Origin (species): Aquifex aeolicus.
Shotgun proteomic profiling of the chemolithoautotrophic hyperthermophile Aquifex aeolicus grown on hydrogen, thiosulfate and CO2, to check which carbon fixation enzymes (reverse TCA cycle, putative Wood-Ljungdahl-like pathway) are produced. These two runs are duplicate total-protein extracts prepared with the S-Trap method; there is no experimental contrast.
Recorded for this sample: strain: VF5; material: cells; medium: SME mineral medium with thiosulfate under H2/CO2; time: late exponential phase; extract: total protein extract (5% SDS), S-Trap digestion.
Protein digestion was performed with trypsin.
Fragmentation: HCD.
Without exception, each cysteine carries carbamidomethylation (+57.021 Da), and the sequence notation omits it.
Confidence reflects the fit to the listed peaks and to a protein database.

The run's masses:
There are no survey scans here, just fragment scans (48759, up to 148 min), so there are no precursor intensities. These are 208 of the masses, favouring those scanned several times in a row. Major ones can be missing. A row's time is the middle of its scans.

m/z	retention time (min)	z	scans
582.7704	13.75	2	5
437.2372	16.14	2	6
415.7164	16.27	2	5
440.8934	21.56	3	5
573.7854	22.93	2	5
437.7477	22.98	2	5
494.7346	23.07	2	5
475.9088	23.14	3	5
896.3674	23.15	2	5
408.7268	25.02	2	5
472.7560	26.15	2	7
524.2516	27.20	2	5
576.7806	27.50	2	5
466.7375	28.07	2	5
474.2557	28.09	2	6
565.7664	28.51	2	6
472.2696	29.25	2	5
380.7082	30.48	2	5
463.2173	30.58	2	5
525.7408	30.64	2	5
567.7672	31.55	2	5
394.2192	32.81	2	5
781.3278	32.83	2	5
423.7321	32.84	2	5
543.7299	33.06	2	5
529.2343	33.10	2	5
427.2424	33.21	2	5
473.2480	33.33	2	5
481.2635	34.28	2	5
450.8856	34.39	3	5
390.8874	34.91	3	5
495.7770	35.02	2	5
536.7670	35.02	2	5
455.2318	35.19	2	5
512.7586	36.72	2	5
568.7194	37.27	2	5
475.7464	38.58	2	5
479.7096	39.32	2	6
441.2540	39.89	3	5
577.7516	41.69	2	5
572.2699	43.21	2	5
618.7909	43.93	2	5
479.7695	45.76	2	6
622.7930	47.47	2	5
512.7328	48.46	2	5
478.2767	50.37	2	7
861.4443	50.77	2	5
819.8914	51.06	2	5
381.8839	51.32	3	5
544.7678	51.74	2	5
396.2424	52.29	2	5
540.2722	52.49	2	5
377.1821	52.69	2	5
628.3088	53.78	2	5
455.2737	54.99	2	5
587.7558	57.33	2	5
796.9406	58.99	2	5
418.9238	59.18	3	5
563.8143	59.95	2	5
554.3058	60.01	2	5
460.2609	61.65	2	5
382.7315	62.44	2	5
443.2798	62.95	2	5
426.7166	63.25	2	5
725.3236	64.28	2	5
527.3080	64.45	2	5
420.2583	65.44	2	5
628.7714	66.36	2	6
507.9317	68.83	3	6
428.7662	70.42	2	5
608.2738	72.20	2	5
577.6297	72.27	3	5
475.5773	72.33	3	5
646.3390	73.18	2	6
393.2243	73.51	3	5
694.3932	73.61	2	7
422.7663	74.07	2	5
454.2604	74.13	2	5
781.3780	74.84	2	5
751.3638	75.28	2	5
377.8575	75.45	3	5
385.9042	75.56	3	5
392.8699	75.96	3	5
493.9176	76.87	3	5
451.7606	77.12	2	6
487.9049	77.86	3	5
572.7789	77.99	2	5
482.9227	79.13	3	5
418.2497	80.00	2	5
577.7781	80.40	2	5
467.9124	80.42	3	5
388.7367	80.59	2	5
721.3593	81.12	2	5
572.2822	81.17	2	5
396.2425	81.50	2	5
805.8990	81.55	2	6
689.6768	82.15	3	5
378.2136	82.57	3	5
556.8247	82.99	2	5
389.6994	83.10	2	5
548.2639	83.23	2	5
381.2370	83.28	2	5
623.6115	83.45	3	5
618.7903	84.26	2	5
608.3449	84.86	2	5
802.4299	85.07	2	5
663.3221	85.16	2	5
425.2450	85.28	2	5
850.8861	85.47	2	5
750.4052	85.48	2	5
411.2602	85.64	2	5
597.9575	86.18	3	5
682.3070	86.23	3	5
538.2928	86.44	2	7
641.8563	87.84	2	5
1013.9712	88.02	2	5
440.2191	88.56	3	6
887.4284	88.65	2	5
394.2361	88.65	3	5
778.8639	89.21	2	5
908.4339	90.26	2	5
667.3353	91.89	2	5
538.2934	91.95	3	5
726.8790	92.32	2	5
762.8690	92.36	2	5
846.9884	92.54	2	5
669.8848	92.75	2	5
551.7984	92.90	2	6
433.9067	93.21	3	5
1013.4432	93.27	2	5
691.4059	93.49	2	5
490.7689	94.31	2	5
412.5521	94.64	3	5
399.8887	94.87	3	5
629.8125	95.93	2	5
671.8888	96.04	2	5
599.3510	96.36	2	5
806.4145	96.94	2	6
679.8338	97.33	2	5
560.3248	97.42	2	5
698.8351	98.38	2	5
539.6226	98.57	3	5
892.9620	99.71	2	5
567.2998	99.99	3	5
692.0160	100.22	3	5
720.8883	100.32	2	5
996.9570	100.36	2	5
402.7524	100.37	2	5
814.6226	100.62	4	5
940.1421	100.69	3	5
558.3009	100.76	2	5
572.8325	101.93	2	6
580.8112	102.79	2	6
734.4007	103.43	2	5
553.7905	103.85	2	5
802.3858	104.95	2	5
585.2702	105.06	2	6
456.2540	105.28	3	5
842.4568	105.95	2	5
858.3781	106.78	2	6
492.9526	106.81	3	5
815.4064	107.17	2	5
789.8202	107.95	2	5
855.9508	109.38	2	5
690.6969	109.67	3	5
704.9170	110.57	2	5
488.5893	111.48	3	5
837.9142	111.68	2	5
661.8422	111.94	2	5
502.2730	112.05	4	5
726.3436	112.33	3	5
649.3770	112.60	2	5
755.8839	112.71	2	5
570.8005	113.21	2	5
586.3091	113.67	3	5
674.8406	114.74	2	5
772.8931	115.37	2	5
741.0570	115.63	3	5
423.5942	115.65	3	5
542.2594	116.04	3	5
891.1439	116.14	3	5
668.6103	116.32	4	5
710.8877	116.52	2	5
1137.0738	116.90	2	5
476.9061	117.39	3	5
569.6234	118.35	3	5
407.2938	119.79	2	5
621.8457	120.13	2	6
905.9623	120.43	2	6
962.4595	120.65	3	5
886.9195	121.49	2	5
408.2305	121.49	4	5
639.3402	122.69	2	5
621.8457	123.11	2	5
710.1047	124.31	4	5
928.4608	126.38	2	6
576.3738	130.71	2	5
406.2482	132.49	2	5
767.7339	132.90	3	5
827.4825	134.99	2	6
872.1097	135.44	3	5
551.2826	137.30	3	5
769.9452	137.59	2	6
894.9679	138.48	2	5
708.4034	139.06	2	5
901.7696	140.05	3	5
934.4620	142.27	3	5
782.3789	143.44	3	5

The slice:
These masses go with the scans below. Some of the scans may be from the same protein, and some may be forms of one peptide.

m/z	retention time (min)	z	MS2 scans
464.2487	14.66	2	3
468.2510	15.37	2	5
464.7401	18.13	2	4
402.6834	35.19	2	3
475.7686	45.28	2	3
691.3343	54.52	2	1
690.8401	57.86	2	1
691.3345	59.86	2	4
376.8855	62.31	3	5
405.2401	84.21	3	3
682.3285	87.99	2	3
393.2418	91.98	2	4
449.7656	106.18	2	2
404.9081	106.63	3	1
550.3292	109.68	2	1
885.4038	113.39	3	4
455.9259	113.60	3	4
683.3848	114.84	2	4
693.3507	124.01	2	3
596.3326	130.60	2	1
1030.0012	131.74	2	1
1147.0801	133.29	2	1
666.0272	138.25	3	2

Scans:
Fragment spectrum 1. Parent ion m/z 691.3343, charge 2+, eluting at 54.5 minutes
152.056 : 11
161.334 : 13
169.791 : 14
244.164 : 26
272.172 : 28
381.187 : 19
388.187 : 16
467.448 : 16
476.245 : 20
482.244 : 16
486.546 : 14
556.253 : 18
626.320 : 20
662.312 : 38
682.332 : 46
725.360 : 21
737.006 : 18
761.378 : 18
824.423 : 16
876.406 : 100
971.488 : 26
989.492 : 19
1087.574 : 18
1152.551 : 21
Best hit: QTYLN(+0.98)VADNSGAK
Posterior probability: 99%
Fragment matches:
152.056 : 11 "?"
161.334 : 13 "?"
169.791 : 14 "?"
244.164 : 26 "?"
272.172 : 28 "?"
381.187 : 19 "y8^2+"
388.187 : 16 "?"
467.448 : 16 "?"
476.245 : 20 "y5"
482.244 : 16 "?"
486.546 : 14 "?"
556.253 : 18 "?"
626.320 : 20 "?"
662.312 : 38 "y7"
682.332 : 46 "precursor-18^2+"
725.360 : 21 "?"
737.006 : 18 "?"
761.378 : 18 "y8"
824.423 : 16 "?"
876.406 : 100 "y9"
971.488 : 26 "y10-18"
989.492 : 19 "y10"
1087.574 : 18 "?"
1152.551 : 21 "y11"

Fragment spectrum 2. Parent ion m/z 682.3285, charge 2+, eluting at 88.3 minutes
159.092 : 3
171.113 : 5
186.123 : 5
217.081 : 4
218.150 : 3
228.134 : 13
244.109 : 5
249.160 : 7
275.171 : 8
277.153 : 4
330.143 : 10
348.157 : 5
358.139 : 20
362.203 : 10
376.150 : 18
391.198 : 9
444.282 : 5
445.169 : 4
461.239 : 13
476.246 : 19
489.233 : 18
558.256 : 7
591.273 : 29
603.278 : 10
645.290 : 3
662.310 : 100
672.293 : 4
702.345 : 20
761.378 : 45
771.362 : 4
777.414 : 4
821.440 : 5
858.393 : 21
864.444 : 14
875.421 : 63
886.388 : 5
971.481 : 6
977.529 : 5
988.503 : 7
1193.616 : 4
Compared with scan 1, this peptide measures about 18.01 Da lighter. The peaks in common include scan 1's y5, y7 and y8.
Best hit: (-17.03)-QTYLNVADNSGAK
Posterior probability: 99%
Fragment matches:
159.092 : 3 "?"
171.113 : 5 "?"
186.123 : 5 "?"
217.081 : 4 "?"
218.150 : 3 "y2"
228.134 : 13 "int. LN"
244.109 : 5 "?"
249.160 : 7 "int. YL-28"
275.171 : 8 "y3"
277.153 : 4 "int. YL"
330.143 : 10 "int. NSGA"
348.157 : 5 "a3"
358.139 : 20 "b3-18"
362.203 : 10 "y4"
376.150 : 18 "b3"
391.198 : 9 "int. YLN"
444.282 : 5 "?"
445.169 : 4 "?"
461.239 : 13 "a4"
476.246 : 19 "y5"
489.233 : 18 "b4"
558.256 : 7 "?"
591.273 : 29 "y6"
603.278 : 10 "b5"
645.290 : 3 "y7-17"
662.310 : 100 "y7"
672.293 : 4 "?"
702.345 : 20 "b6"
761.378 : 45 "y8"
771.362 : 4 "?"
777.414 : 4 "?"
821.440 : 5 "?"
858.393 : 21 "y9-17"
864.444 : 14 "?"
875.421 : 63 "y9"
886.388 : 5 "?"
971.481 : 6 "y10-17"
977.529 : 5 "?"
988.503 : 7 "y10"
1193.616 : 4 "?"
Further peaks fit a co-eluting peptide: VASEISGEFPTVK [z=2] - b2 171.113, y4 444.282, y7 777.414, y8 864.444, y9 977.529

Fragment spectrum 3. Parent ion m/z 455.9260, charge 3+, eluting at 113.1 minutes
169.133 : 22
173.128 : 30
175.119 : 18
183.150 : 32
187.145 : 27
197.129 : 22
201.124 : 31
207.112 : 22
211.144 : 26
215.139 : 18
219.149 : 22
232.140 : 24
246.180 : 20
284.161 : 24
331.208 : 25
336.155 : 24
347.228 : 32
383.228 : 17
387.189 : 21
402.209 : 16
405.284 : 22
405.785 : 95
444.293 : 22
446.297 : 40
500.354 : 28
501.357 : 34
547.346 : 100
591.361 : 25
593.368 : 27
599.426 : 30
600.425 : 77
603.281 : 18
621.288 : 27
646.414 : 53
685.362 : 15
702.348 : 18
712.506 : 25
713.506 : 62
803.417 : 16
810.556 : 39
Best hit: YATLGDVVTVTVK
Posterior probability: 99%
Fragment matches:
169.133 : 22 "?"
173.128 : 30 "?"
175.119 : 18 "?"
183.150 : 32 "?"
187.145 : 27 "?"
197.129 : 22 "?"
201.124 : 31 "?"
207.112 : 22 "a2"
211.144 : 26 "?"
215.139 : 18 "y4-17^2+"
219.149 : 22 "?"
232.140 : 24 "?"
246.180 : 20 "y2"
284.161 : 24 "?"
331.208 : 25 "?"
336.155 : 24 "b3"
347.228 : 32 "y3"
383.228 : 17 "?"
387.189 : 21 "int. TLGD"
402.209 : 16 "?"
405.284 : 22 "?"
405.785 : 95 "?"
444.293 : 22 "?"
446.297 : 40 "y4"
500.354 : 28 "?"
501.357 : 34 "?"
547.346 : 100 "y5"
591.361 : 25 "?"
593.368 : 27 "?"
599.426 : 30 "?"
600.425 : 77 "?"
603.281 : 18 "b6-18"
621.288 : 27 "b6"
646.414 : 53 "y6"
685.362 : 15 "?"
702.348 : 18 "b7-18"
712.506 : 25 "?"
713.506 : 62 "?"
803.417 : 16 "?"
810.556 : 39 "?"

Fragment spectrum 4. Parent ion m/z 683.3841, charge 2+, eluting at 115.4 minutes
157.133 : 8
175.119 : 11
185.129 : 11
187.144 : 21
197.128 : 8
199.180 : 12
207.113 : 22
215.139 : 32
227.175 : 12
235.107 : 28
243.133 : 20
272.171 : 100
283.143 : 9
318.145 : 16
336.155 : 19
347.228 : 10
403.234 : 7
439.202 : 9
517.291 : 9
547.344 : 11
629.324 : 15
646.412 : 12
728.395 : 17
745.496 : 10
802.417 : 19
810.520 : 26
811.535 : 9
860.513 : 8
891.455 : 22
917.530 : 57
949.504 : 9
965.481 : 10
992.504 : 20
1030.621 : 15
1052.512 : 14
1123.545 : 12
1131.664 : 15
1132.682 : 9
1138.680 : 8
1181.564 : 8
The same neutral mass as scan 3, at another charge, but 2 min later. The peaks in common include that scan's b3, y3, y5 and y6.
Best hit: YATLGDVVTVTVK
Posterior probability: 99%
Fragment matches:
157.133 : 8 "?"
175.119 : 11 "?"
185.129 : 11 "?"
187.144 : 21 "?"
197.128 : 8 "?"
199.180 : 12 "?"
207.113 : 22 "a2"
215.139 : 32 "?"
227.175 : 12 "?"
235.107 : 28 "b2"
243.133 : 20 "?"
272.171 : 100 "?"
283.143 : 9 "?"
318.145 : 16 "b3-18"
336.155 : 19 "b3"
347.228 : 10 "y3"
403.234 : 7 "?"
439.202 : 9 "?"
517.291 : 9 "?"
547.344 : 11 "y5"
629.324 : 15 "?"
646.412 : 12 "y6"
728.395 : 17 "?"
745.496 : 10 "?"
802.417 : 19 "?"
810.520 : 26 "?"
811.535 : 9 "?"
860.513 : 8 "y8"
891.455 : 22 "?"
917.530 : 57 "y9"
949.504 : 9 "?"
965.481 : 10 "?"
992.504 : 20 "?"
1030.621 : 15 "y10"
1052.512 : 14 "?"
1123.545 : 12 "?"
1131.664 : 15 "y11"
1132.682 : 9 "?"
1138.680 : 8 "?"
1181.564 : 8 "?"
Further peaks fit a co-eluting peptide: ELMTYVLEDPR [z=2] - y1 175.119, b2 243.133, y2 272.171, y5 629.324, y6 728.395, y7 891.455, y8 992.504, y9 1123.545

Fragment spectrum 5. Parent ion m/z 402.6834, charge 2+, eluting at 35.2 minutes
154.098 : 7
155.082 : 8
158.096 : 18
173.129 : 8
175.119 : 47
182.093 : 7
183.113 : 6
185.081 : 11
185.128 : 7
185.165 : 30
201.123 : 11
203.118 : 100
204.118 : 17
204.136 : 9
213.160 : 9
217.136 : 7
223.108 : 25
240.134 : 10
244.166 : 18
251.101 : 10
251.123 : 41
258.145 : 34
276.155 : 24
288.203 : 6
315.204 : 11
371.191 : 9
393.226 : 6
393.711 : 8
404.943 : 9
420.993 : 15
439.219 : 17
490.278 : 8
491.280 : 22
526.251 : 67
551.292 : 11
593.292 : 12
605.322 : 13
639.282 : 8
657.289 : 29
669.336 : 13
Best hit: not identified

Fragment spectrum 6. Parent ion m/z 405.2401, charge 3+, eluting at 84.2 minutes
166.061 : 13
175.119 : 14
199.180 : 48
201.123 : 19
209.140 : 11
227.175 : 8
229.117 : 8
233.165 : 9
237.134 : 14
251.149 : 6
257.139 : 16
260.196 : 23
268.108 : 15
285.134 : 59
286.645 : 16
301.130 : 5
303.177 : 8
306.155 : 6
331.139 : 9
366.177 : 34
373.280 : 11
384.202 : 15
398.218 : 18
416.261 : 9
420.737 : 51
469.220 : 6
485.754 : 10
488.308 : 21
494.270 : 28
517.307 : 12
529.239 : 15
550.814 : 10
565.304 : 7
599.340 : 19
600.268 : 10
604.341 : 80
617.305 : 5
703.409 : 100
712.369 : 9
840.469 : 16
Best hit: LIFHVSTLQR
Posterior probability: 99%
Fragment matches:
166.061 : 13 "?"
175.119 : 14 "y1"
199.180 : 48 "a2"
201.123 : 19 "?"
209.140 : 11 "int. HV-28"
227.175 : 8 "b2"
229.117 : 8 "?"
233.165 : 9 "?"
237.134 : 14 "int. HV"
251.149 : 6 "?"
257.139 : 16 "int. FH-28"
260.196 : 23 "?"
268.108 : 15 "?"
285.134 : 59 "int. FH"
286.645 : 16 "?"
301.130 : 5 "?"
303.177 : 8 "y2"
306.155 : 6 "?"
331.139 : 9 "?"
366.177 : 34 "?"
373.280 : 11 "?"
384.202 : 15 "int. FHV"
398.218 : 18 "int. IFH"
416.261 : 9 "y3"
420.737 : 51 "y7^2+"
469.220 : 6 "?"
485.754 : 10 "y8-17^2+"
488.308 : 21 "?"
494.270 : 28 "y8^2+"
517.307 : 12 "y4"
529.239 : 15 "?"
550.814 : 10 "y9^2+"
565.304 : 7 "?"
599.340 : 19 "?"
600.268 : 10 "?"
604.341 : 80 "y5"
617.305 : 5 "?"
703.409 : 100 "y6"
712.369 : 9 "?"
840.469 : 16 "y7"
Further peaks fit a co-eluting peptide: DLHYAQDLIK [z=3] - b2 229.117, y2 260.196, b3 366.177, y3 373.280, y4 488.308, b4 529.239

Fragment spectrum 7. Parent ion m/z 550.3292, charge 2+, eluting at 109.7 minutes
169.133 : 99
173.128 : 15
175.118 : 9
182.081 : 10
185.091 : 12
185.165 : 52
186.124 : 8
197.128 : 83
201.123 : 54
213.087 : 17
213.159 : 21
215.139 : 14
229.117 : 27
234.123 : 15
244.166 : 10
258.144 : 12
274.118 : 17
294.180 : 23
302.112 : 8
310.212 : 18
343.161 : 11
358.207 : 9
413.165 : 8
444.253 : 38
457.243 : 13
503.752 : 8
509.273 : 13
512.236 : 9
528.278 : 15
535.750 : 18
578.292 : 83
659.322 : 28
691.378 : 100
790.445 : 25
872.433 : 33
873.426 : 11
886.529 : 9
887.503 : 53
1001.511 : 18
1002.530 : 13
Best hit: no reliable match
A peptide near this m/z would explain some peaks: VENVMAYFK [z=2] - b2 229.117, y2 294.180, b3 343.161, y3 457.243, y4 528.278, y5 659.322, y7 872.433

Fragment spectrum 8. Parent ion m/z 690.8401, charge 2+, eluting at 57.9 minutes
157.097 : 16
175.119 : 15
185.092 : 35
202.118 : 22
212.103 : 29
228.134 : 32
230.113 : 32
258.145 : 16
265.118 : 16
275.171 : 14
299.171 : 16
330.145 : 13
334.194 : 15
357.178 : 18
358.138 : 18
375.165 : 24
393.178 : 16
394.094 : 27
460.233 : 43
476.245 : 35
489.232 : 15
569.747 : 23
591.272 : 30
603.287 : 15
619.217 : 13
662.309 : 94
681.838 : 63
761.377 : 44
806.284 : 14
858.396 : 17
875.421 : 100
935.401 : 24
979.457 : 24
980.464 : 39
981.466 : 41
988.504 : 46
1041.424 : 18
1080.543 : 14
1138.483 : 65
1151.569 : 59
Compared with scan 1, the neutral mass is about 0.99 Da lighter. Shared peaks include scan 1's y5, y7 and y8. Moved by the same mass: scan 1's y9 to 875.421, y10 to 988.504, y11 to 1151.569.
Best hit: QTYLNVADNSGAK
Posterior probability: 99%
Fragment matches:
157.097 : 16 "?"
175.119 : 15 "?"
185.092 : 35 "?"
202.118 : 22 "a2"
212.103 : 29 "b2-18"
228.134 : 32 "int. LN"
230.113 : 32 "b2"
258.145 : 16 "y3-17"
265.118 : 16 "int. TY"
275.171 : 14 "y3"
299.171 : 16 "?"
330.145 : 13 "?"
334.194 : 15 "?"
357.178 : 18 "?"
358.138 : 18 "?"
375.165 : 24 "b3-18"
393.178 : 16 "b3"
394.094 : 27 "?"
460.233 : 43 "?"
476.245 : 35 "y5"
489.232 : 15 "b4-17"
569.747 : 23 "?"
591.272 : 30 "y6"
603.287 : 15 "?"
619.217 : 13 "?"
662.309 : 94 "y7"
681.838 : 63 "precursor-18^2+"
761.377 : 44 "y8"
806.284 : 14 "?"
858.396 : 17 "y9-17"
875.421 : 100 "y9"
935.401 : 24 "?"
979.457 : 24 "?"
980.464 : 39 "?"
981.466 : 41 "?"
988.504 : 46 "y10"
1041.424 : 18 "?"
1080.543 : 14 "?"
1138.483 : 65 "?"
1151.569 : 59 "y11"

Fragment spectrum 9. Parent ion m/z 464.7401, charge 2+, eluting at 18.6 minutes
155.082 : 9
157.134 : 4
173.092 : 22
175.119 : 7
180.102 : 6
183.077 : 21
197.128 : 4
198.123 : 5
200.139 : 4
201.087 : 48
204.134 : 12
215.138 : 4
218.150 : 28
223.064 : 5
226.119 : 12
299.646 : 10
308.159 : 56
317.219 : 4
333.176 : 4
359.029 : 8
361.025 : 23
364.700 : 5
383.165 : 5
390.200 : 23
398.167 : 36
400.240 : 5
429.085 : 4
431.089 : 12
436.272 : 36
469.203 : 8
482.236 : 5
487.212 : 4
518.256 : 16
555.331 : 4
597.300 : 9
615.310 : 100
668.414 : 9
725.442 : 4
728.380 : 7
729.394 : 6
Best hit: EALPQGN(+0.98)AK
Posterior probability: 99%
Fragment matches:
155.082 : 9 "?"
157.134 : 4 "?"
173.092 : 22 "a2"
175.119 : 7 "?"
180.102 : 6 "?"
183.077 : 21 "b2-18"
197.128 : 4 "?"
198.123 : 5 "int. PQ-28"
200.139 : 4 "y2-18"
201.087 : 48 "b2"
204.134 : 12 "?"
215.138 : 4 "?"
218.150 : 28 "y2"
223.064 : 5 "?"
226.119 : 12 "int. PQ"
299.646 : 10 "y6-17^2+"
308.159 : 56 "y6^2+"
317.219 : 4 "?"
333.176 : 4 "y3"
359.029 : 8 "?"
361.025 : 23 "?"
364.700 : 5 "y7^2+"
383.165 : 5 "?"
390.200 : 23 "y4"
398.167 : 36 "int. PQGN(+0.98)"
400.240 : 5 "?"
429.085 : 4 "?"
431.089 : 12 "?"
436.272 : 36 "?"
469.203 : 8 "int. PQGN(+0.98)A"
482.236 : 5 "?"
487.212 : 4 "?"
518.256 : 16 "y5"
555.331 : 4 "?"
597.300 : 9 "?"
615.310 : 100 "y6"
668.414 : 9 "?"
725.442 : 4 "?"
728.380 : 7 "?"
729.394 : 6 "?"

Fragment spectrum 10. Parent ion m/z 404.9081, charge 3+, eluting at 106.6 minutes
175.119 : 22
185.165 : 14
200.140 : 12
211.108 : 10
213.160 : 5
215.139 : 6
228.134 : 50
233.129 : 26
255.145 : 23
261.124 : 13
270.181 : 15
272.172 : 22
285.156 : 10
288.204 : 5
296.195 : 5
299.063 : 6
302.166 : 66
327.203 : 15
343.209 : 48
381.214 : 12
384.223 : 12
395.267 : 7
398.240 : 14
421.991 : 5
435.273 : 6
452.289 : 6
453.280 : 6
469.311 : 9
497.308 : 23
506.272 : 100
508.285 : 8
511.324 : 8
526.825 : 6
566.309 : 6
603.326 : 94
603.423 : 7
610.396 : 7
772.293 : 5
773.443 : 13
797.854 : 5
Best hit: VQVIGIPYAPR
Posterior probability: 99%
Fragment matches:
175.119 : 22 "y1"
185.165 : 14 "int. VI-28"
200.140 : 12 "a2"
211.108 : 10 "b2-17"
213.160 : 5 "int. VI"
215.139 : 6 "?"
228.134 : 50 "b2"
233.129 : 26 "int. PY-28"
255.145 : 23 "y2-17"
261.124 : 13 "int. PY"
270.181 : 15 "int. VIG"
272.172 : 22 "y2"
285.156 : 10 "?"
288.204 : 5 "?"
296.195 : 5 "?"
299.063 : 6 "?"
302.166 : 66 "y5^2+"
327.203 : 15 "b3"
343.209 : 48 "y3"
381.214 : 12 "?"
384.223 : 12 "?"
395.267 : 7 "?"
398.240 : 14 "int. QVIG"
421.991 : 5 "?"
435.273 : 6 "?"
452.289 : 6 "?"
453.280 : 6 "?"
469.311 : 9 "a5"
497.308 : 23 "b5"
506.272 : 100 "y4"
508.285 : 8 "?"
511.324 : 8 "?"
526.825 : 6 "?"
566.309 : 6 "?"
603.326 : 94 "y5"
603.423 : 7 "?"
610.396 : 7 "b6"
772.293 : 5 "?"
773.443 : 13 "?"
797.854 : 5 "?"

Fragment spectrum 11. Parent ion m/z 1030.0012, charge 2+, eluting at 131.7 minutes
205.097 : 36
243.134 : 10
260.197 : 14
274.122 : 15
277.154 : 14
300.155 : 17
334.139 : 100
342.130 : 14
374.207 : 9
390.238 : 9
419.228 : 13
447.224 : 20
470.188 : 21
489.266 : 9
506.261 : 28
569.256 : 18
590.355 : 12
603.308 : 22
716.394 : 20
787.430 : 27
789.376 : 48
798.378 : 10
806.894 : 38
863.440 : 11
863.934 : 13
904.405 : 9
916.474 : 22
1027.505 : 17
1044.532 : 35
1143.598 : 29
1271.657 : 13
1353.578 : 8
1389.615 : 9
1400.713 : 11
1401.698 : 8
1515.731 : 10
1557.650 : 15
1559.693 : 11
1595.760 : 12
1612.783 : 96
Best hit: FGELPDEQVQEALNNDLK
Posterior probability: 99%
Fragment matches:
205.097 : 36 "b2"
243.134 : 10 "int. EL"
260.197 : 14 "y2"
274.122 : 15 "?"
277.154 : 14 "?"
300.155 : 17 "int. GEL"
334.139 : 100 "b3"
342.130 : 14 "int. PDE"
374.207 : 9 "?"
390.238 : 9 "?"
419.228 : 13 "a4"
447.224 : 20 "b4"
470.188 : 21 "int. PDEQ"
489.266 : 9 "y4"
506.261 : 28 "?"
569.256 : 18 "int. PDEQV"
590.355 : 12 "?"
603.308 : 22 "y5"
716.394 : 20 "y6"
787.430 : 27 "y7"
789.376 : 48 "?"
798.378 : 10 "y14-17^2+"
806.894 : 38 "y14^2+"
863.440 : 11 "y15^2+"
863.934 : 13 "?"
904.405 : 9 "?"
916.474 : 22 "y8"
1027.505 : 17 "y9-17"
1044.532 : 35 "y9"
1143.598 : 29 "y10"
1271.657 : 13 "y11"
1353.578 : 8 "?"
1389.615 : 9 "?"
1400.713 : 11 "y12"
1401.698 : 8 "?"
1515.731 : 10 "y13"
1557.650 : 15 "?"
1559.693 : 11 "?"
1595.760 : 12 "y14-17"
1612.783 : 96 "y14"

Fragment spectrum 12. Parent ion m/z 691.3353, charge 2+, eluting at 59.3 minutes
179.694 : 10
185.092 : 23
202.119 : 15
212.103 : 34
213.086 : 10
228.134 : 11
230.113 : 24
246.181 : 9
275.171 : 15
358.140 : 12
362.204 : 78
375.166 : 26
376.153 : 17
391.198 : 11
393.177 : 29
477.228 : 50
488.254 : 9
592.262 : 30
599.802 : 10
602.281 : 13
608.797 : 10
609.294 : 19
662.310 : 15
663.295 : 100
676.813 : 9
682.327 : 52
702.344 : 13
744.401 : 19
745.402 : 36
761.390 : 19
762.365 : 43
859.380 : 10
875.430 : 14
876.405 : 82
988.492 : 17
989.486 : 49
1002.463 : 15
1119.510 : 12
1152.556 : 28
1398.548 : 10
Same precursor as scan 1, but 5 min later. A modification may sit on another residue here, which would move the fragments between the two sites. Shared peaks include that scan's y9, y10 and y11.
Best hit: QTYLNVADN(+0.98)SGAK
Posterior probability: 99%
Fragment matches:
179.694 : 10 "?"
185.092 : 23 "?"
202.119 : 15 "a2"
212.103 : 34 "b2-18"
213.086 : 10 "b2-17"
228.134 : 11 "int. LN"
230.113 : 24 "b2"
246.181 : 9 "?"
275.171 : 15 "y3"
358.140 : 12 "?"
362.204 : 78 "y4"
375.166 : 26 "b3-18"
376.153 : 17 "b3-17"
391.198 : 11 "int. YLN"
393.177 : 29 "b3"
477.228 : 50 "y5"
488.254 : 9 "b4-18"
592.262 : 30 "y6"
599.802 : 10 "?"
602.281 : 13 "?"
608.797 : 10 "?"
609.294 : 19 "?"
662.310 : 15 "?"
663.295 : 100 "y7"
676.813 : 9 "?"
682.327 : 52 "precursor-18^2+"
702.344 : 13 "b6-17"
744.401 : 19 "?"
745.402 : 36 "?"
761.390 : 19 "?"
762.365 : 43 "y8"
859.380 : 10 "y9-17"
875.430 : 14 "?"
876.405 : 82 "y9"
988.492 : 17 "?"
989.486 : 49 "y10"
1002.463 : 15 "b9-18"
1119.510 : 12 "?"
1152.556 : 28 "y11"
1398.548 : 10 "?"

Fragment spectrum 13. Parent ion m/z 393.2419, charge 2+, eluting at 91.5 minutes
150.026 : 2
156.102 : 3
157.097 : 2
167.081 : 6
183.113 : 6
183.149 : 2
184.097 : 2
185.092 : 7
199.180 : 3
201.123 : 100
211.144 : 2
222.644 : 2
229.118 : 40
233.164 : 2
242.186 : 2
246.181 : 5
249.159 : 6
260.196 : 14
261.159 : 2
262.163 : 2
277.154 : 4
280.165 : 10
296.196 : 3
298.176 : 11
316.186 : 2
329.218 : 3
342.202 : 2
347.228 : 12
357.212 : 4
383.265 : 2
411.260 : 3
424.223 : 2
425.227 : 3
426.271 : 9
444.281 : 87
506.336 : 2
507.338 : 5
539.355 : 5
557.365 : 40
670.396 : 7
Best hit: DLIPSLK
Posterior probability: 99%
Fragment matches:
150.026 : 2 "?"
156.102 : 3 "?"
157.097 : 2 "int. PS-28"
167.081 : 6 "int. PS-18"
183.113 : 6 "?"
183.149 : 2 "int. IP-28"
184.097 : 2 "?"
185.092 : 7 "int. PS"
199.180 : 3 "?"
201.123 : 100 "a2"
211.144 : 2 "int. IP"
222.644 : 2 "y4^2+"
229.118 : 40 "b2"
233.164 : 2 "?"
242.186 : 2 "y2-18"
246.181 : 5 "?"
249.159 : 6 "?"
260.196 : 14 "y2"
261.159 : 2 "?"
262.163 : 2 "?"
277.154 : 4 "?"
280.165 : 10 "int. IPS-18"
296.196 : 3 "?"
298.176 : 11 "int. IPS"
316.186 : 2 "?"
329.218 : 3 "y3-18"
342.202 : 2 "b3"
347.228 : 12 "y3"
357.212 : 4 "?"
383.265 : 2 "?"
411.260 : 3 "int. LIPS"
424.223 : 2 "?"
425.227 : 3 "?"
426.271 : 9 "y4-18"
444.281 : 87 "y4"
506.336 : 2 "?"
507.338 : 5 "?"
539.355 : 5 "y5-18"
557.365 : 40 "y5"
670.396 : 7 "?"

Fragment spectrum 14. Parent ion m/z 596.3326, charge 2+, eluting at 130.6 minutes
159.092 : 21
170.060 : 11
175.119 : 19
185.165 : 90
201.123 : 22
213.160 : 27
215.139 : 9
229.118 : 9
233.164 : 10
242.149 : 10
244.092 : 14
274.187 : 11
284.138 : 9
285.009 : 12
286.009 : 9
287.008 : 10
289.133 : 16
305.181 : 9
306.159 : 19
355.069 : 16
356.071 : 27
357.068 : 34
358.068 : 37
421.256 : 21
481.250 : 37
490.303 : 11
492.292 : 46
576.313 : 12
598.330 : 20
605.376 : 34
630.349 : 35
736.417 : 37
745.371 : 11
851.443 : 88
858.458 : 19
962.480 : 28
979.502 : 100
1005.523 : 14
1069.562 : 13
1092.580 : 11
Best hit: VLQDMLAFVR
Posterior probability: 99%
Fragment matches:
159.092 : 21 "?"
170.060 : 11 "?"
175.119 : 19 "y1"
185.165 : 90 "a2"
201.123 : 22 "?"
213.160 : 27 "b2"
215.139 : 9 "?"
229.118 : 9 "?"
233.164 : 10 "?"
242.149 : 10 "int. LQ"
244.092 : 14 "int. QD"
274.187 : 11 "y2"
284.138 : 9 "?"
285.009 : 12 "?"
286.009 : 9 "?"
287.008 : 10 "?"
289.133 : 16 "?"
305.181 : 9 "?"
306.159 : 19 "?"
355.069 : 16 "?"
356.071 : 27 "?"
357.068 : 34 "?"
358.068 : 37 "?"
421.256 : 21 "y3"
481.250 : 37 "y8-18^2+"
490.303 : 11 "?"
492.292 : 46 "y4"
576.313 : 12 "?"
598.330 : 20 "?"
605.376 : 34 "y5"
630.349 : 35 "?"
736.417 : 37 "y6"
745.371 : 11 "?"
851.443 : 88 "y7"
858.458 : 19 "?"
962.480 : 28 "y8-17"
979.502 : 100 "y8"
1005.523 : 14 "?"
1069.562 : 13 "?"
1092.580 : 11 "y9"

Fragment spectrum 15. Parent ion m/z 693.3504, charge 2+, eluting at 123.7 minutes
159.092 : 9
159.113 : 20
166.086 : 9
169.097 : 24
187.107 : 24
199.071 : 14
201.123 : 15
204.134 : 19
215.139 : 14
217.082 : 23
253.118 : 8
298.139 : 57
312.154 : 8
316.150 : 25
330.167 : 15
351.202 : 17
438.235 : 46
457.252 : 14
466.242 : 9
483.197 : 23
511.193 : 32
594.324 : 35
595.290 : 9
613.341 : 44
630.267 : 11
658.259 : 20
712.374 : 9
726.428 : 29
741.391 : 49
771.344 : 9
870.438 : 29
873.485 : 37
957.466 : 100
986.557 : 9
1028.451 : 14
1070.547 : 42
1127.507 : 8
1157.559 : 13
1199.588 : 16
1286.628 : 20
Best hit: VSELSEFGVSFGK
Posterior probability: 99%
Fragment matches:
159.092 : 9 "?"
159.113 : 20 "a2"
166.086 : 9 "?"
169.097 : 24 "b2-18"
187.107 : 24 "b2"
199.071 : 14 "int. SE-18"
201.123 : 15 "int. LS"
204.134 : 19 "y2"
215.139 : 14 "?"
217.082 : 23 "int. SE"
253.118 : 8 "?"
298.139 : 57 "b3-18"
312.154 : 8 "int. SEL-18"
316.150 : 25 "b3"
330.167 : 15 "int. SEL"
351.202 : 17 "y3"
438.235 : 46 "y4"
457.252 : 14 "?"
466.242 : 9 "?"
483.197 : 23 "?"
511.193 : 32 "?"
594.324 : 35 "y6"
595.290 : 9 "?"
613.341 : 44 "?"
630.267 : 11 "?"
658.259 : 20 "?"
712.374 : 9 "?"
726.428 : 29 "?"
741.391 : 49 "y7"
771.344 : 9 "?"
870.438 : 29 "y8"
873.485 : 37 "?"
957.466 : 100 "y9"
986.557 : 9 "?"
1028.451 : 14 "?"
1070.547 : 42 "y10"
1127.507 : 8 "?"
1157.559 : 13 "?"
1199.588 : 16 "y11"
1286.628 : 20 "y12"

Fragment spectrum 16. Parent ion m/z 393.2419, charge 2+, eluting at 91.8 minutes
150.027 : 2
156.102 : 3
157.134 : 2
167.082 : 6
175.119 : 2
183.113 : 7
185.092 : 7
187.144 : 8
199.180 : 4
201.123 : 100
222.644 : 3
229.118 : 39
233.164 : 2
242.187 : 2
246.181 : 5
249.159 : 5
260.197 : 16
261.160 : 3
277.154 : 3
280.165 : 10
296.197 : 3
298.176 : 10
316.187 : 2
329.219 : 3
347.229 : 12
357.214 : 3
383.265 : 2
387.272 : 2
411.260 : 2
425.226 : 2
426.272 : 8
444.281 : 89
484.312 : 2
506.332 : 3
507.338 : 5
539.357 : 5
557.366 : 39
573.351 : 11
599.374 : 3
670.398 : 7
Same precursor as scan 13 and at about the same time. Recurring here: scan 13's b2, y2, y3, y4, y4^2+ and y5.
Best hit: DLIPSLK
Posterior probability: 99%
Fragment matches:
150.027 : 2 "?"
156.102 : 3 "?"
157.134 : 2 "?"
167.082 : 6 "int. PS-18"
175.119 : 2 "?"
183.113 : 7 "?"
185.092 : 7 "int. PS"
187.144 : 8 "?"
199.180 : 4 "?"
201.123 : 100 "a2"
222.644 : 3 "y4^2+"
229.118 : 39 "b2"
233.164 : 2 "?"
242.187 : 2 "y2-18"
246.181 : 5 "?"
249.159 : 5 "?"
260.197 : 16 "y2"
261.160 : 3 "?"
277.154 : 3 "?"
280.165 : 10 "int. IPS-18"
296.197 : 3 "?"
298.176 : 10 "int. IPS"
316.187 : 2 "?"
329.219 : 3 "y3-18"
347.229 : 12 "y3"
357.214 : 3 "?"
383.265 : 2 "?"
387.272 : 2 "?"
411.260 : 2 "int. LIPS"
425.226 : 2 "?"
426.272 : 8 "y4-18"
444.281 : 89 "y4"
484.312 : 2 "?"
506.332 : 3 "?"
507.338 : 5 "?"
539.357 : 5 "y5-18"
557.366 : 39 "y5"
573.351 : 11 "?"
599.374 : 3 "?"
670.398 : 7 "?"

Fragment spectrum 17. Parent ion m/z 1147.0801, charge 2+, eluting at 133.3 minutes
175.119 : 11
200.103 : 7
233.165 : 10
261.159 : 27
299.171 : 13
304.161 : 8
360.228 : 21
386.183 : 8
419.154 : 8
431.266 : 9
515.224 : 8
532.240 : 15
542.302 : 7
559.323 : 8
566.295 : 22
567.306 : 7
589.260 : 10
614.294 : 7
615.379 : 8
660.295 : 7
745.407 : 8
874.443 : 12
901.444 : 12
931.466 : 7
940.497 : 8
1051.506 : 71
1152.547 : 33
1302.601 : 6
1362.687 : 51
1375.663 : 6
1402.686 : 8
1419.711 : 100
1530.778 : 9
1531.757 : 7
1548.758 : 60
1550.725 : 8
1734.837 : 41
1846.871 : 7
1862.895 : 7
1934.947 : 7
Best hit: IFVAQWEGPITPTTADYVER
Posterior probability: 99%
Fragment matches:
175.119 : 11 "y1"
200.103 : 7 "int. AQ"
233.165 : 10 "a2"
261.159 : 27 "b2"
299.171 : 13 "int. VAQ"
304.161 : 8 "y2"
360.228 : 21 "b3"
386.183 : 8 "int. AQW"
419.154 : 8 "?"
431.266 : 9 "b4"
515.224 : 8 "int. AQWE"
532.240 : 15 "?"
542.302 : 7 "b5-17"
559.323 : 8 "b5"
566.295 : 22 "y4"
567.306 : 7 "?"
589.260 : 10 "?"
614.294 : 7 "?"
615.379 : 8 "?"
660.295 : 7 "?"
745.407 : 8 "b6"
874.443 : 12 "b7"
901.444 : 12 "?"
931.466 : 7 "b8"
940.497 : 8 "?"
1051.506 : 71 "y9"
1152.547 : 33 "y10"
1302.601 : 6 "?"
1362.687 : 51 "y12"
1375.663 : 6 "?"
1402.686 : 8 "y13-17"
1419.711 : 100 "y13"
1530.778 : 9 "?"
1531.757 : 7 "?"
1548.758 : 60 "y14"
1550.725 : 8 "?"
1734.837 : 41 "y15"
1846.871 : 7 "?"
1862.895 : 7 "y16"
1934.947 : 7 "?"

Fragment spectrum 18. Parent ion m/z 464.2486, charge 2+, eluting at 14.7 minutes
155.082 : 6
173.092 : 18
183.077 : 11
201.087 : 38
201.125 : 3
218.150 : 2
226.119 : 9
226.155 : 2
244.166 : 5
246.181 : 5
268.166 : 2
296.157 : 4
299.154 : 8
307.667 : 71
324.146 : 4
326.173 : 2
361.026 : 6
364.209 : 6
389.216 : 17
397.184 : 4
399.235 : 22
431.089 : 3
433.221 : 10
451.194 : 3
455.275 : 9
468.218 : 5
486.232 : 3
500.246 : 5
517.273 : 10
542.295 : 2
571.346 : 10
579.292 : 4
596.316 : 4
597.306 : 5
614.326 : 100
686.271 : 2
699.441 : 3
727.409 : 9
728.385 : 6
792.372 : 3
Compared with scan 9, the neutral mass is about 0.98 Da lighter. Recurring here: that scan's b2 and y2. Shifted by that mass, divided by the ion's charge: that scan's y4 to 389.216, y5 to 517.273, y6 to 614.326, y6^2+ to 307.667, y7^2+ to 364.209.
Best hit: EALPQGNAK
Posterior probability: 99%
Fragment matches:
155.082 : 6 "?"
173.092 : 18 "a2"
183.077 : 11 "b2-18"
201.087 : 38 "b2"
201.125 : 3 "y2-17"
218.150 : 2 "y2"
226.119 : 9 "int. PQ"
226.155 : 2 "?"
244.166 : 5 "?"
246.181 : 5 "?"
268.166 : 2 "?"
296.157 : 4 "?"
299.154 : 8 "y6-17^2+"
307.667 : 71 "y6^2+"
324.146 : 4 "?"
326.173 : 2 "?"
361.026 : 6 "?"
364.209 : 6 "y7^2+"
389.216 : 17 "y4"
397.184 : 4 "int. PQGN"
399.235 : 22 "?"
431.089 : 3 "?"
433.221 : 10 "?"
451.194 : 3 "?"
455.275 : 9 "?"
468.218 : 5 "int. PQGNA"
486.232 : 3 "?"
500.246 : 5 "y5-17"
517.273 : 10 "y5"
542.295 : 2 "?"
571.346 : 10 "?"
579.292 : 4 "?"
596.316 : 4 "?"
597.306 : 5 "y6-17"
614.326 : 100 "y6"
686.271 : 2 "?"
699.441 : 3 "?"
727.409 : 9 "y7"
728.385 : 6 "?"
792.372 : 3 "?"

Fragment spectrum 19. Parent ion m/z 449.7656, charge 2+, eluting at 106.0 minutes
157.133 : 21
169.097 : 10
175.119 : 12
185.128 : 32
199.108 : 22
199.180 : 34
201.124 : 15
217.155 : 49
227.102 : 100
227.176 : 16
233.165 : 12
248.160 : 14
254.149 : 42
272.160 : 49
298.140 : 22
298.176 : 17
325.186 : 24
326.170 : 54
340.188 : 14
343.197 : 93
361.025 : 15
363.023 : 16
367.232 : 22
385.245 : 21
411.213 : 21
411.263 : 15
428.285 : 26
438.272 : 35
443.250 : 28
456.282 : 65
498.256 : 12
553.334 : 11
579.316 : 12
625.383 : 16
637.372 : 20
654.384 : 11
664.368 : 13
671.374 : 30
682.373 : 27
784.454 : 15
Best hit: IASLAPEVV
Posterior probability: 99%
Fragment matches:
157.133 : 21 "a2"
169.097 : 10 "?"
175.119 : 12 "?"
185.128 : 32 "b2"
199.108 : 22 "?"
199.180 : 34 "?"
201.124 : 15 "?"
217.155 : 49 "y2"
227.102 : 100 "?"
227.176 : 16 "?"
233.165 : 12 "?"
248.160 : 14 "?"
254.149 : 42 "b3-18"
272.160 : 49 "b3"
298.140 : 22 "int. APE"
298.176 : 17 "?"
325.186 : 24 "?"
326.170 : 54 "int. PEV"
340.188 : 14 "?"
343.197 : 93 "int. ASLA"
361.025 : 15 "?"
363.023 : 16 "?"
367.232 : 22 "b4-18"
385.245 : 21 "b4"
411.213 : 21 "?"
411.263 : 15 "?"
428.285 : 26 "a5"
438.272 : 35 "b5-18"
443.250 : 28 "y4"
456.282 : 65 "b5"
498.256 : 12 "?"
553.334 : 11 "b6"
579.316 : 12 "?"
625.383 : 16 "?"
637.372 : 20 "?"
654.384 : 11 "a7"
664.368 : 13 "b7-18"
671.374 : 30 "?"
682.373 : 27 "b7"
784.454 : 15 "?"

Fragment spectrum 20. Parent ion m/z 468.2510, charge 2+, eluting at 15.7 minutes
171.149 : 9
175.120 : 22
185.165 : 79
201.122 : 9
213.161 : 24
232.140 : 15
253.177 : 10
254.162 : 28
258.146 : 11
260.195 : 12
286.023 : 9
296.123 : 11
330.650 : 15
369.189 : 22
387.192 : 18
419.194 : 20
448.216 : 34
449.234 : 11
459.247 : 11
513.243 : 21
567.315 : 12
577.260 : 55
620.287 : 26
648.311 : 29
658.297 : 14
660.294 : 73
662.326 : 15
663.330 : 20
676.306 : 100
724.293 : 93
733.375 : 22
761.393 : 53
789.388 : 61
Best hit: RPDGSYIK
Posterior probability: 99%
Fragment matches:
171.149 : 9 "?"
175.120 : 22 "?"
185.165 : 79 "?"
201.122 : 9 "?"
213.161 : 24 "?"
232.140 : 15 "?"
253.177 : 10 "?"
254.162 : 28 "b2"
258.146 : 11 "?"
260.195 : 12 "y2"
286.023 : 9 "?"
296.123 : 11 "?"
330.650 : 15 "?"
369.189 : 22 "b3"
387.192 : 18 "?"
419.194 : 20 "?"
448.216 : 34 "?"
449.234 : 11 "?"
459.247 : 11 "precursor-18^2+"
513.243 : 21 "b5"
567.315 : 12 "y5"
577.260 : 55 "?"
620.287 : 26 "?"
648.311 : 29 "a6"
658.297 : 14 "b6-18"
660.294 : 73 "?"
662.326 : 15 "?"
663.330 : 20 "?"
676.306 : 100 "b6"
724.293 : 93 "?"
733.375 : 22 "?"
761.393 : 53 "a7"
789.388 : 61 "b7"

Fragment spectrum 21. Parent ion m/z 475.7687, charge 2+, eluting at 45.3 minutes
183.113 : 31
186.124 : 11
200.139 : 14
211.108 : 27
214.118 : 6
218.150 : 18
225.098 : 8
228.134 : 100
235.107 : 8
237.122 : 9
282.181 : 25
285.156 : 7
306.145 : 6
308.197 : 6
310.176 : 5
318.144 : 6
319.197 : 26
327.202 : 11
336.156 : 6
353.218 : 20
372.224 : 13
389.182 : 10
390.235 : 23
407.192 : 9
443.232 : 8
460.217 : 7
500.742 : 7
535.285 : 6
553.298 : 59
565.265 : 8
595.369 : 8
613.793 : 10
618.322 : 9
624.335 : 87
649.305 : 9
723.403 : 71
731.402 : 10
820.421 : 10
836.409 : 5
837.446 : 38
Best hit: LNVAYATAK
Posterior probability: 99%
Fragment matches:
183.113 : 31 "?"
186.124 : 11 "int. NV-28"
200.139 : 14 "a2"
211.108 : 27 "b2-17"
214.118 : 6 "int. NV"
218.150 : 18 "y2"
225.098 : 8 "?"
228.134 : 100 "b2"
235.107 : 8 "int. AY"
237.122 : 9 "?"
282.181 : 25 "?"
285.156 : 7 "int. NVA"
306.145 : 6 "int. AYA"
308.197 : 6 "?"
310.176 : 5 "b3-17"
318.144 : 6 "int. YAT-18"
319.197 : 26 "y3"
327.202 : 11 "b3"
336.156 : 6 "int. YAT"
353.218 : 20 "?"
372.224 : 13 "y4-18"
389.182 : 10 "?"
390.235 : 23 "y4"
407.192 : 9 "int. AYAT"
443.232 : 8 "?"
460.217 : 7 "?"
500.742 : 7 "?"
535.285 : 6 "y5-18"
553.298 : 59 "y5"
565.265 : 8 "?"
595.369 : 8 "?"
613.793 : 10 "?"
618.322 : 9 "?"
624.335 : 87 "y6"
649.305 : 9 "?"
723.403 : 71 "y7"
731.402 : 10 "?"
820.421 : 10 "y8-17"
836.409 : 5 "?"
837.446 : 38 "y8"

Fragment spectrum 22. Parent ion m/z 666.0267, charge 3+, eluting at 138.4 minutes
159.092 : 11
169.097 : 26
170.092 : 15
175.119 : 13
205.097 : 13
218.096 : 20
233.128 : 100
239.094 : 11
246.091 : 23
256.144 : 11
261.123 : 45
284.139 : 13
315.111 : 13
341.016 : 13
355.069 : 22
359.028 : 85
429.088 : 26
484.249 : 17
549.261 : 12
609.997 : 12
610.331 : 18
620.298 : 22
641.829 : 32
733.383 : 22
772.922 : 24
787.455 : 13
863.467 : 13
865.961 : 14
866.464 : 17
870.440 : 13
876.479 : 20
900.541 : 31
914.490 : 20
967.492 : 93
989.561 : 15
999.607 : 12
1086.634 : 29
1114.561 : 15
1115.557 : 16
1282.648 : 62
Best hit: unassigned

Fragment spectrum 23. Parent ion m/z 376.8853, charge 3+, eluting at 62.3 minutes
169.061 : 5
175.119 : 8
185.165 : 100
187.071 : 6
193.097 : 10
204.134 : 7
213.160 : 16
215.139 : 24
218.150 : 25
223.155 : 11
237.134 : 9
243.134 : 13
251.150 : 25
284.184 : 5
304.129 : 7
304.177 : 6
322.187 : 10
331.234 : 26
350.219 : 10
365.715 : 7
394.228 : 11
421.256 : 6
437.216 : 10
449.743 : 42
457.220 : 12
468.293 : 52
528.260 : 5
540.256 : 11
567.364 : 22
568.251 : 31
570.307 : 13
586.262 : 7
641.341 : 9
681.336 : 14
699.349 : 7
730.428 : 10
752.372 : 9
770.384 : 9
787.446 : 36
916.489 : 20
Best hit: VIEGYVHLAK
Posterior probability: 99%
Fragment matches:
169.061 : 5 "int. EG-18"
175.119 : 8 "?"
185.165 : 100 "a2"
187.071 : 6 "int. EG"
193.097 : 10 "?"
204.134 : 7 "?"
213.160 : 16 "b2"
215.139 : 24 "int. IE-28"
218.150 : 25 "y2"
223.155 : 11 "int. HL-28"
237.134 : 9 "int. VH"
243.134 : 13 "int. IE"
251.150 : 25 "int. HL"
284.184 : 5 "y5^2+"
304.129 : 7 "?"
304.177 : 6 "?"
322.187 : 10 "int. HLA"
331.234 : 26 "y3"
350.219 : 10 "int. VHL"
365.715 : 7 "y6^2+"
394.228 : 11 "y7^2+"
421.256 : 6 "int. VHLA"
437.216 : 10 "?"
449.743 : 42 "y8-18^2+"
457.220 : 12 "int. GYVH"
468.293 : 52 "y4"
528.260 : 5 "?"
540.256 : 11 "?"
567.364 : 22 "y5"
568.251 : 31 "?"
570.307 : 13 "?"
586.262 : 7 "?"
641.341 : 9 "?"
681.336 : 14 "?"
699.349 : 7 "?"
730.428 : 10 "y6"
752.372 : 9 "?"
770.384 : 9 "?"
787.446 : 36 "y7"
916.489 : 20 "y8"

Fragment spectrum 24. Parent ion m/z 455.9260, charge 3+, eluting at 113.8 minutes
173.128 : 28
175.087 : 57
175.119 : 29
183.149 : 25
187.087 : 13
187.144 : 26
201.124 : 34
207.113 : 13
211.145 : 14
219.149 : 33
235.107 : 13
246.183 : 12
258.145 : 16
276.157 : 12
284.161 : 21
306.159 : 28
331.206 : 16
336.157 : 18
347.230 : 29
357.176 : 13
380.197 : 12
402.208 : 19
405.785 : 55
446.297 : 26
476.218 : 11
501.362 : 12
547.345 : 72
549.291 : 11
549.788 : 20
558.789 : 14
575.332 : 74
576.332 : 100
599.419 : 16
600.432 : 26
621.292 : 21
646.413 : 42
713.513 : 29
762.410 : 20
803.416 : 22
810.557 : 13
The same precursor as scan 3. The peaks in common include scan 3's b3, b6, y2, y3, y4, y5 and y6.
Best hit: YATLGDVVTVTVK
Posterior probability: 99%
Fragment matches:
173.128 : 28 "?"
175.087 : 57 "?"
175.119 : 29 "?"
183.149 : 25 "?"
187.087 : 13 "?"
187.144 : 26 "?"
201.124 : 34 "?"
207.113 : 13 "a2"
211.145 : 14 "?"
219.149 : 33 "?"
235.107 : 13 "b2"
246.183 : 12 "y2"
258.145 : 16 "?"
276.157 : 12 "?"
284.161 : 21 "?"
306.159 : 28 "?"
331.206 : 16 "?"
336.157 : 18 "b3"
347.230 : 29 "y3"
357.176 : 13 "?"
380.197 : 12 "?"
402.208 : 19 "?"
405.785 : 55 "?"
446.297 : 26 "y4"
476.218 : 11 "?"
501.362 : 12 "?"
547.345 : 72 "y5"
549.291 : 11 "?"
549.788 : 20 "?"
558.789 : 14 "?"
575.332 : 74 "?"
576.332 : 100 "?"
599.419 : 16 "?"
600.432 : 26 "?"
621.292 : 21 "b6"
646.413 : 42 "y6"
713.513 : 29 "?"
762.410 : 20 "?"
803.416 : 22 "?"
810.557 : 13 "?"

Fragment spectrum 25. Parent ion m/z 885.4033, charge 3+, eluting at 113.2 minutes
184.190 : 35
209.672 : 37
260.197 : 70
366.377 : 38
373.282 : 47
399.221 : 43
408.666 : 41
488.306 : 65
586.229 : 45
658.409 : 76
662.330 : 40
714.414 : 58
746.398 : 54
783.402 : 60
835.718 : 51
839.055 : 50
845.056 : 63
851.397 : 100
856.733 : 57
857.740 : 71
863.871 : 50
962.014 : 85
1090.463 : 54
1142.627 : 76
Best hit: unknown

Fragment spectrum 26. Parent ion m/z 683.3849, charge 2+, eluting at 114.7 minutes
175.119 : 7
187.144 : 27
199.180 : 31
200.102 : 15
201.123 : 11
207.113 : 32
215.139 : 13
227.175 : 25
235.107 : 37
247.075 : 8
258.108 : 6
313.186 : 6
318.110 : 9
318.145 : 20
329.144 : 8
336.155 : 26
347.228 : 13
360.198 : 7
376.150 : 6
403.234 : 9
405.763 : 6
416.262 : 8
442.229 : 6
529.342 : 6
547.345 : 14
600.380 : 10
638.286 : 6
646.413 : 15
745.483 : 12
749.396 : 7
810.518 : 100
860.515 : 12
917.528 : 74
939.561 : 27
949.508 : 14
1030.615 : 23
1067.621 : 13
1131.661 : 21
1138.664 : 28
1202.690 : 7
The same neutral mass as scan 3, at another charge, but 2 min later. Shared peaks include scan 3's b3, y3, y5 and y6.
Best hit: YATLGDVVTVTVK
Posterior probability: 99%
Fragment matches:
175.119 : 7 "?"
187.144 : 27 "int. TL-28"
199.180 : 31 "?"
200.102 : 15 "?"
201.123 : 11 "int. VT"
207.113 : 32 "a2"
215.139 : 13 "int. TL"
227.175 : 25 "?"
235.107 : 37 "b2"
247.075 : 8 "?"
258.108 : 6 "?"
313.186 : 6 "?"
318.110 : 9 "?"
318.145 : 20 "b3-18"
329.144 : 8 "?"
336.155 : 26 "b3"
347.228 : 13 "y3"
360.198 : 7 "?"
376.150 : 6 "?"
403.234 : 9 "?"
405.763 : 6 "?"
416.262 : 8 "?"
442.229 : 6 "?"
529.342 : 6 "?"
547.345 : 14 "y5"
600.380 : 10 "?"
638.286 : 6 "?"
646.413 : 15 "y6"
745.483 : 12 "y7"
749.396 : 7 "?"
810.518 : 100 "?"
860.515 : 12 "y8"
917.528 : 74 "y9"
939.561 : 27 "?"
949.508 : 14 "?"
1030.615 : 23 "y10"
1067.621 : 13 "?"
1131.661 : 21 "y11"
1138.664 : 28 "?"
1202.690 : 7 "y12"
Further peaks fit a co-eluting peptide: ILAQEPIAIQLR [z=2] - y1 175.119, b2 227.175, y3 416.262, y4 529.342, y5 600.380, y7 810.518, y8 939.561, y9 1067.621, y10 1138.664

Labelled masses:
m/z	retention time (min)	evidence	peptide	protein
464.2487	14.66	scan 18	EALPQGNAK	rplN
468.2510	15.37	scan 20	RPDGSYIK	rplN
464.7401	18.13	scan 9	EALPQGN(+0.98)AK	rplN
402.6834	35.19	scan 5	unknown	-
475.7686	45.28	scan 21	LNVAYATAK	aq_1850
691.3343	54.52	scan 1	QTYLN(+0.98)VADNSGAK	rplN
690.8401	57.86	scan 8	QTYLNVADNSGAK	rplN
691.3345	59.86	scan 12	QTYLNVADN(+0.98)SGAK	rplN
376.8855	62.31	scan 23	VIEGYVHLAK	aq_1850
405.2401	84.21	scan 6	LIFHVSTLQR	aq_1850
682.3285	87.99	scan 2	(-17.03)-QTYLNVADNSGAK	rplN
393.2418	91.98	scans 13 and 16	DLIPSLK	aq_1850
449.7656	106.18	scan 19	IASLAPEVV	rplN
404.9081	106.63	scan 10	VQVIGIPYAPR	rplN
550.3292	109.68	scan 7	unknown	-
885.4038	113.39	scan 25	unknown	-
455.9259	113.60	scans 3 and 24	YATLGDVVTVTVK	rplN
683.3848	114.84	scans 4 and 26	YATLGDVVTVTVK	rplN
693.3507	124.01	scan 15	VSELSEFGVSFGK	aq_1850
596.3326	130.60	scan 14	VLQDMLAFVR	nfeD
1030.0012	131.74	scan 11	FGELPDEQVQEALNNDLK	aq_1850
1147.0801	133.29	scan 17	IFVAQWEGPITPTTADYVER	nfeD
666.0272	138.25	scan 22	unknown	-

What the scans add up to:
- Scans 1, 2, 3, 4, 8, 9, 10, 12, 18, 19, 20, 24 and 26: 6 peptides of Large ribosomal subunit protein uL14 (rplN, O67570). These scans cover residues 5-17, 19-29, 31-52, 70-77 and 113-121 of its 121 residues.
- Scans 6, 11, 13, 15, 16, 21 and 23: 6 peptides of Uncharacterized protein aq_1850 (aq_1850, O67702). These scans cover residues 35-43, 90-96, 108-125, 136-145 and 172-194 of its 210 residues.
- Scans 14 and 17: 2 peptides of Nodulation competitiveness protein NfeD (nfeD, O67682). These scans cover residues 18-37 and 138-147 of its 425 residues.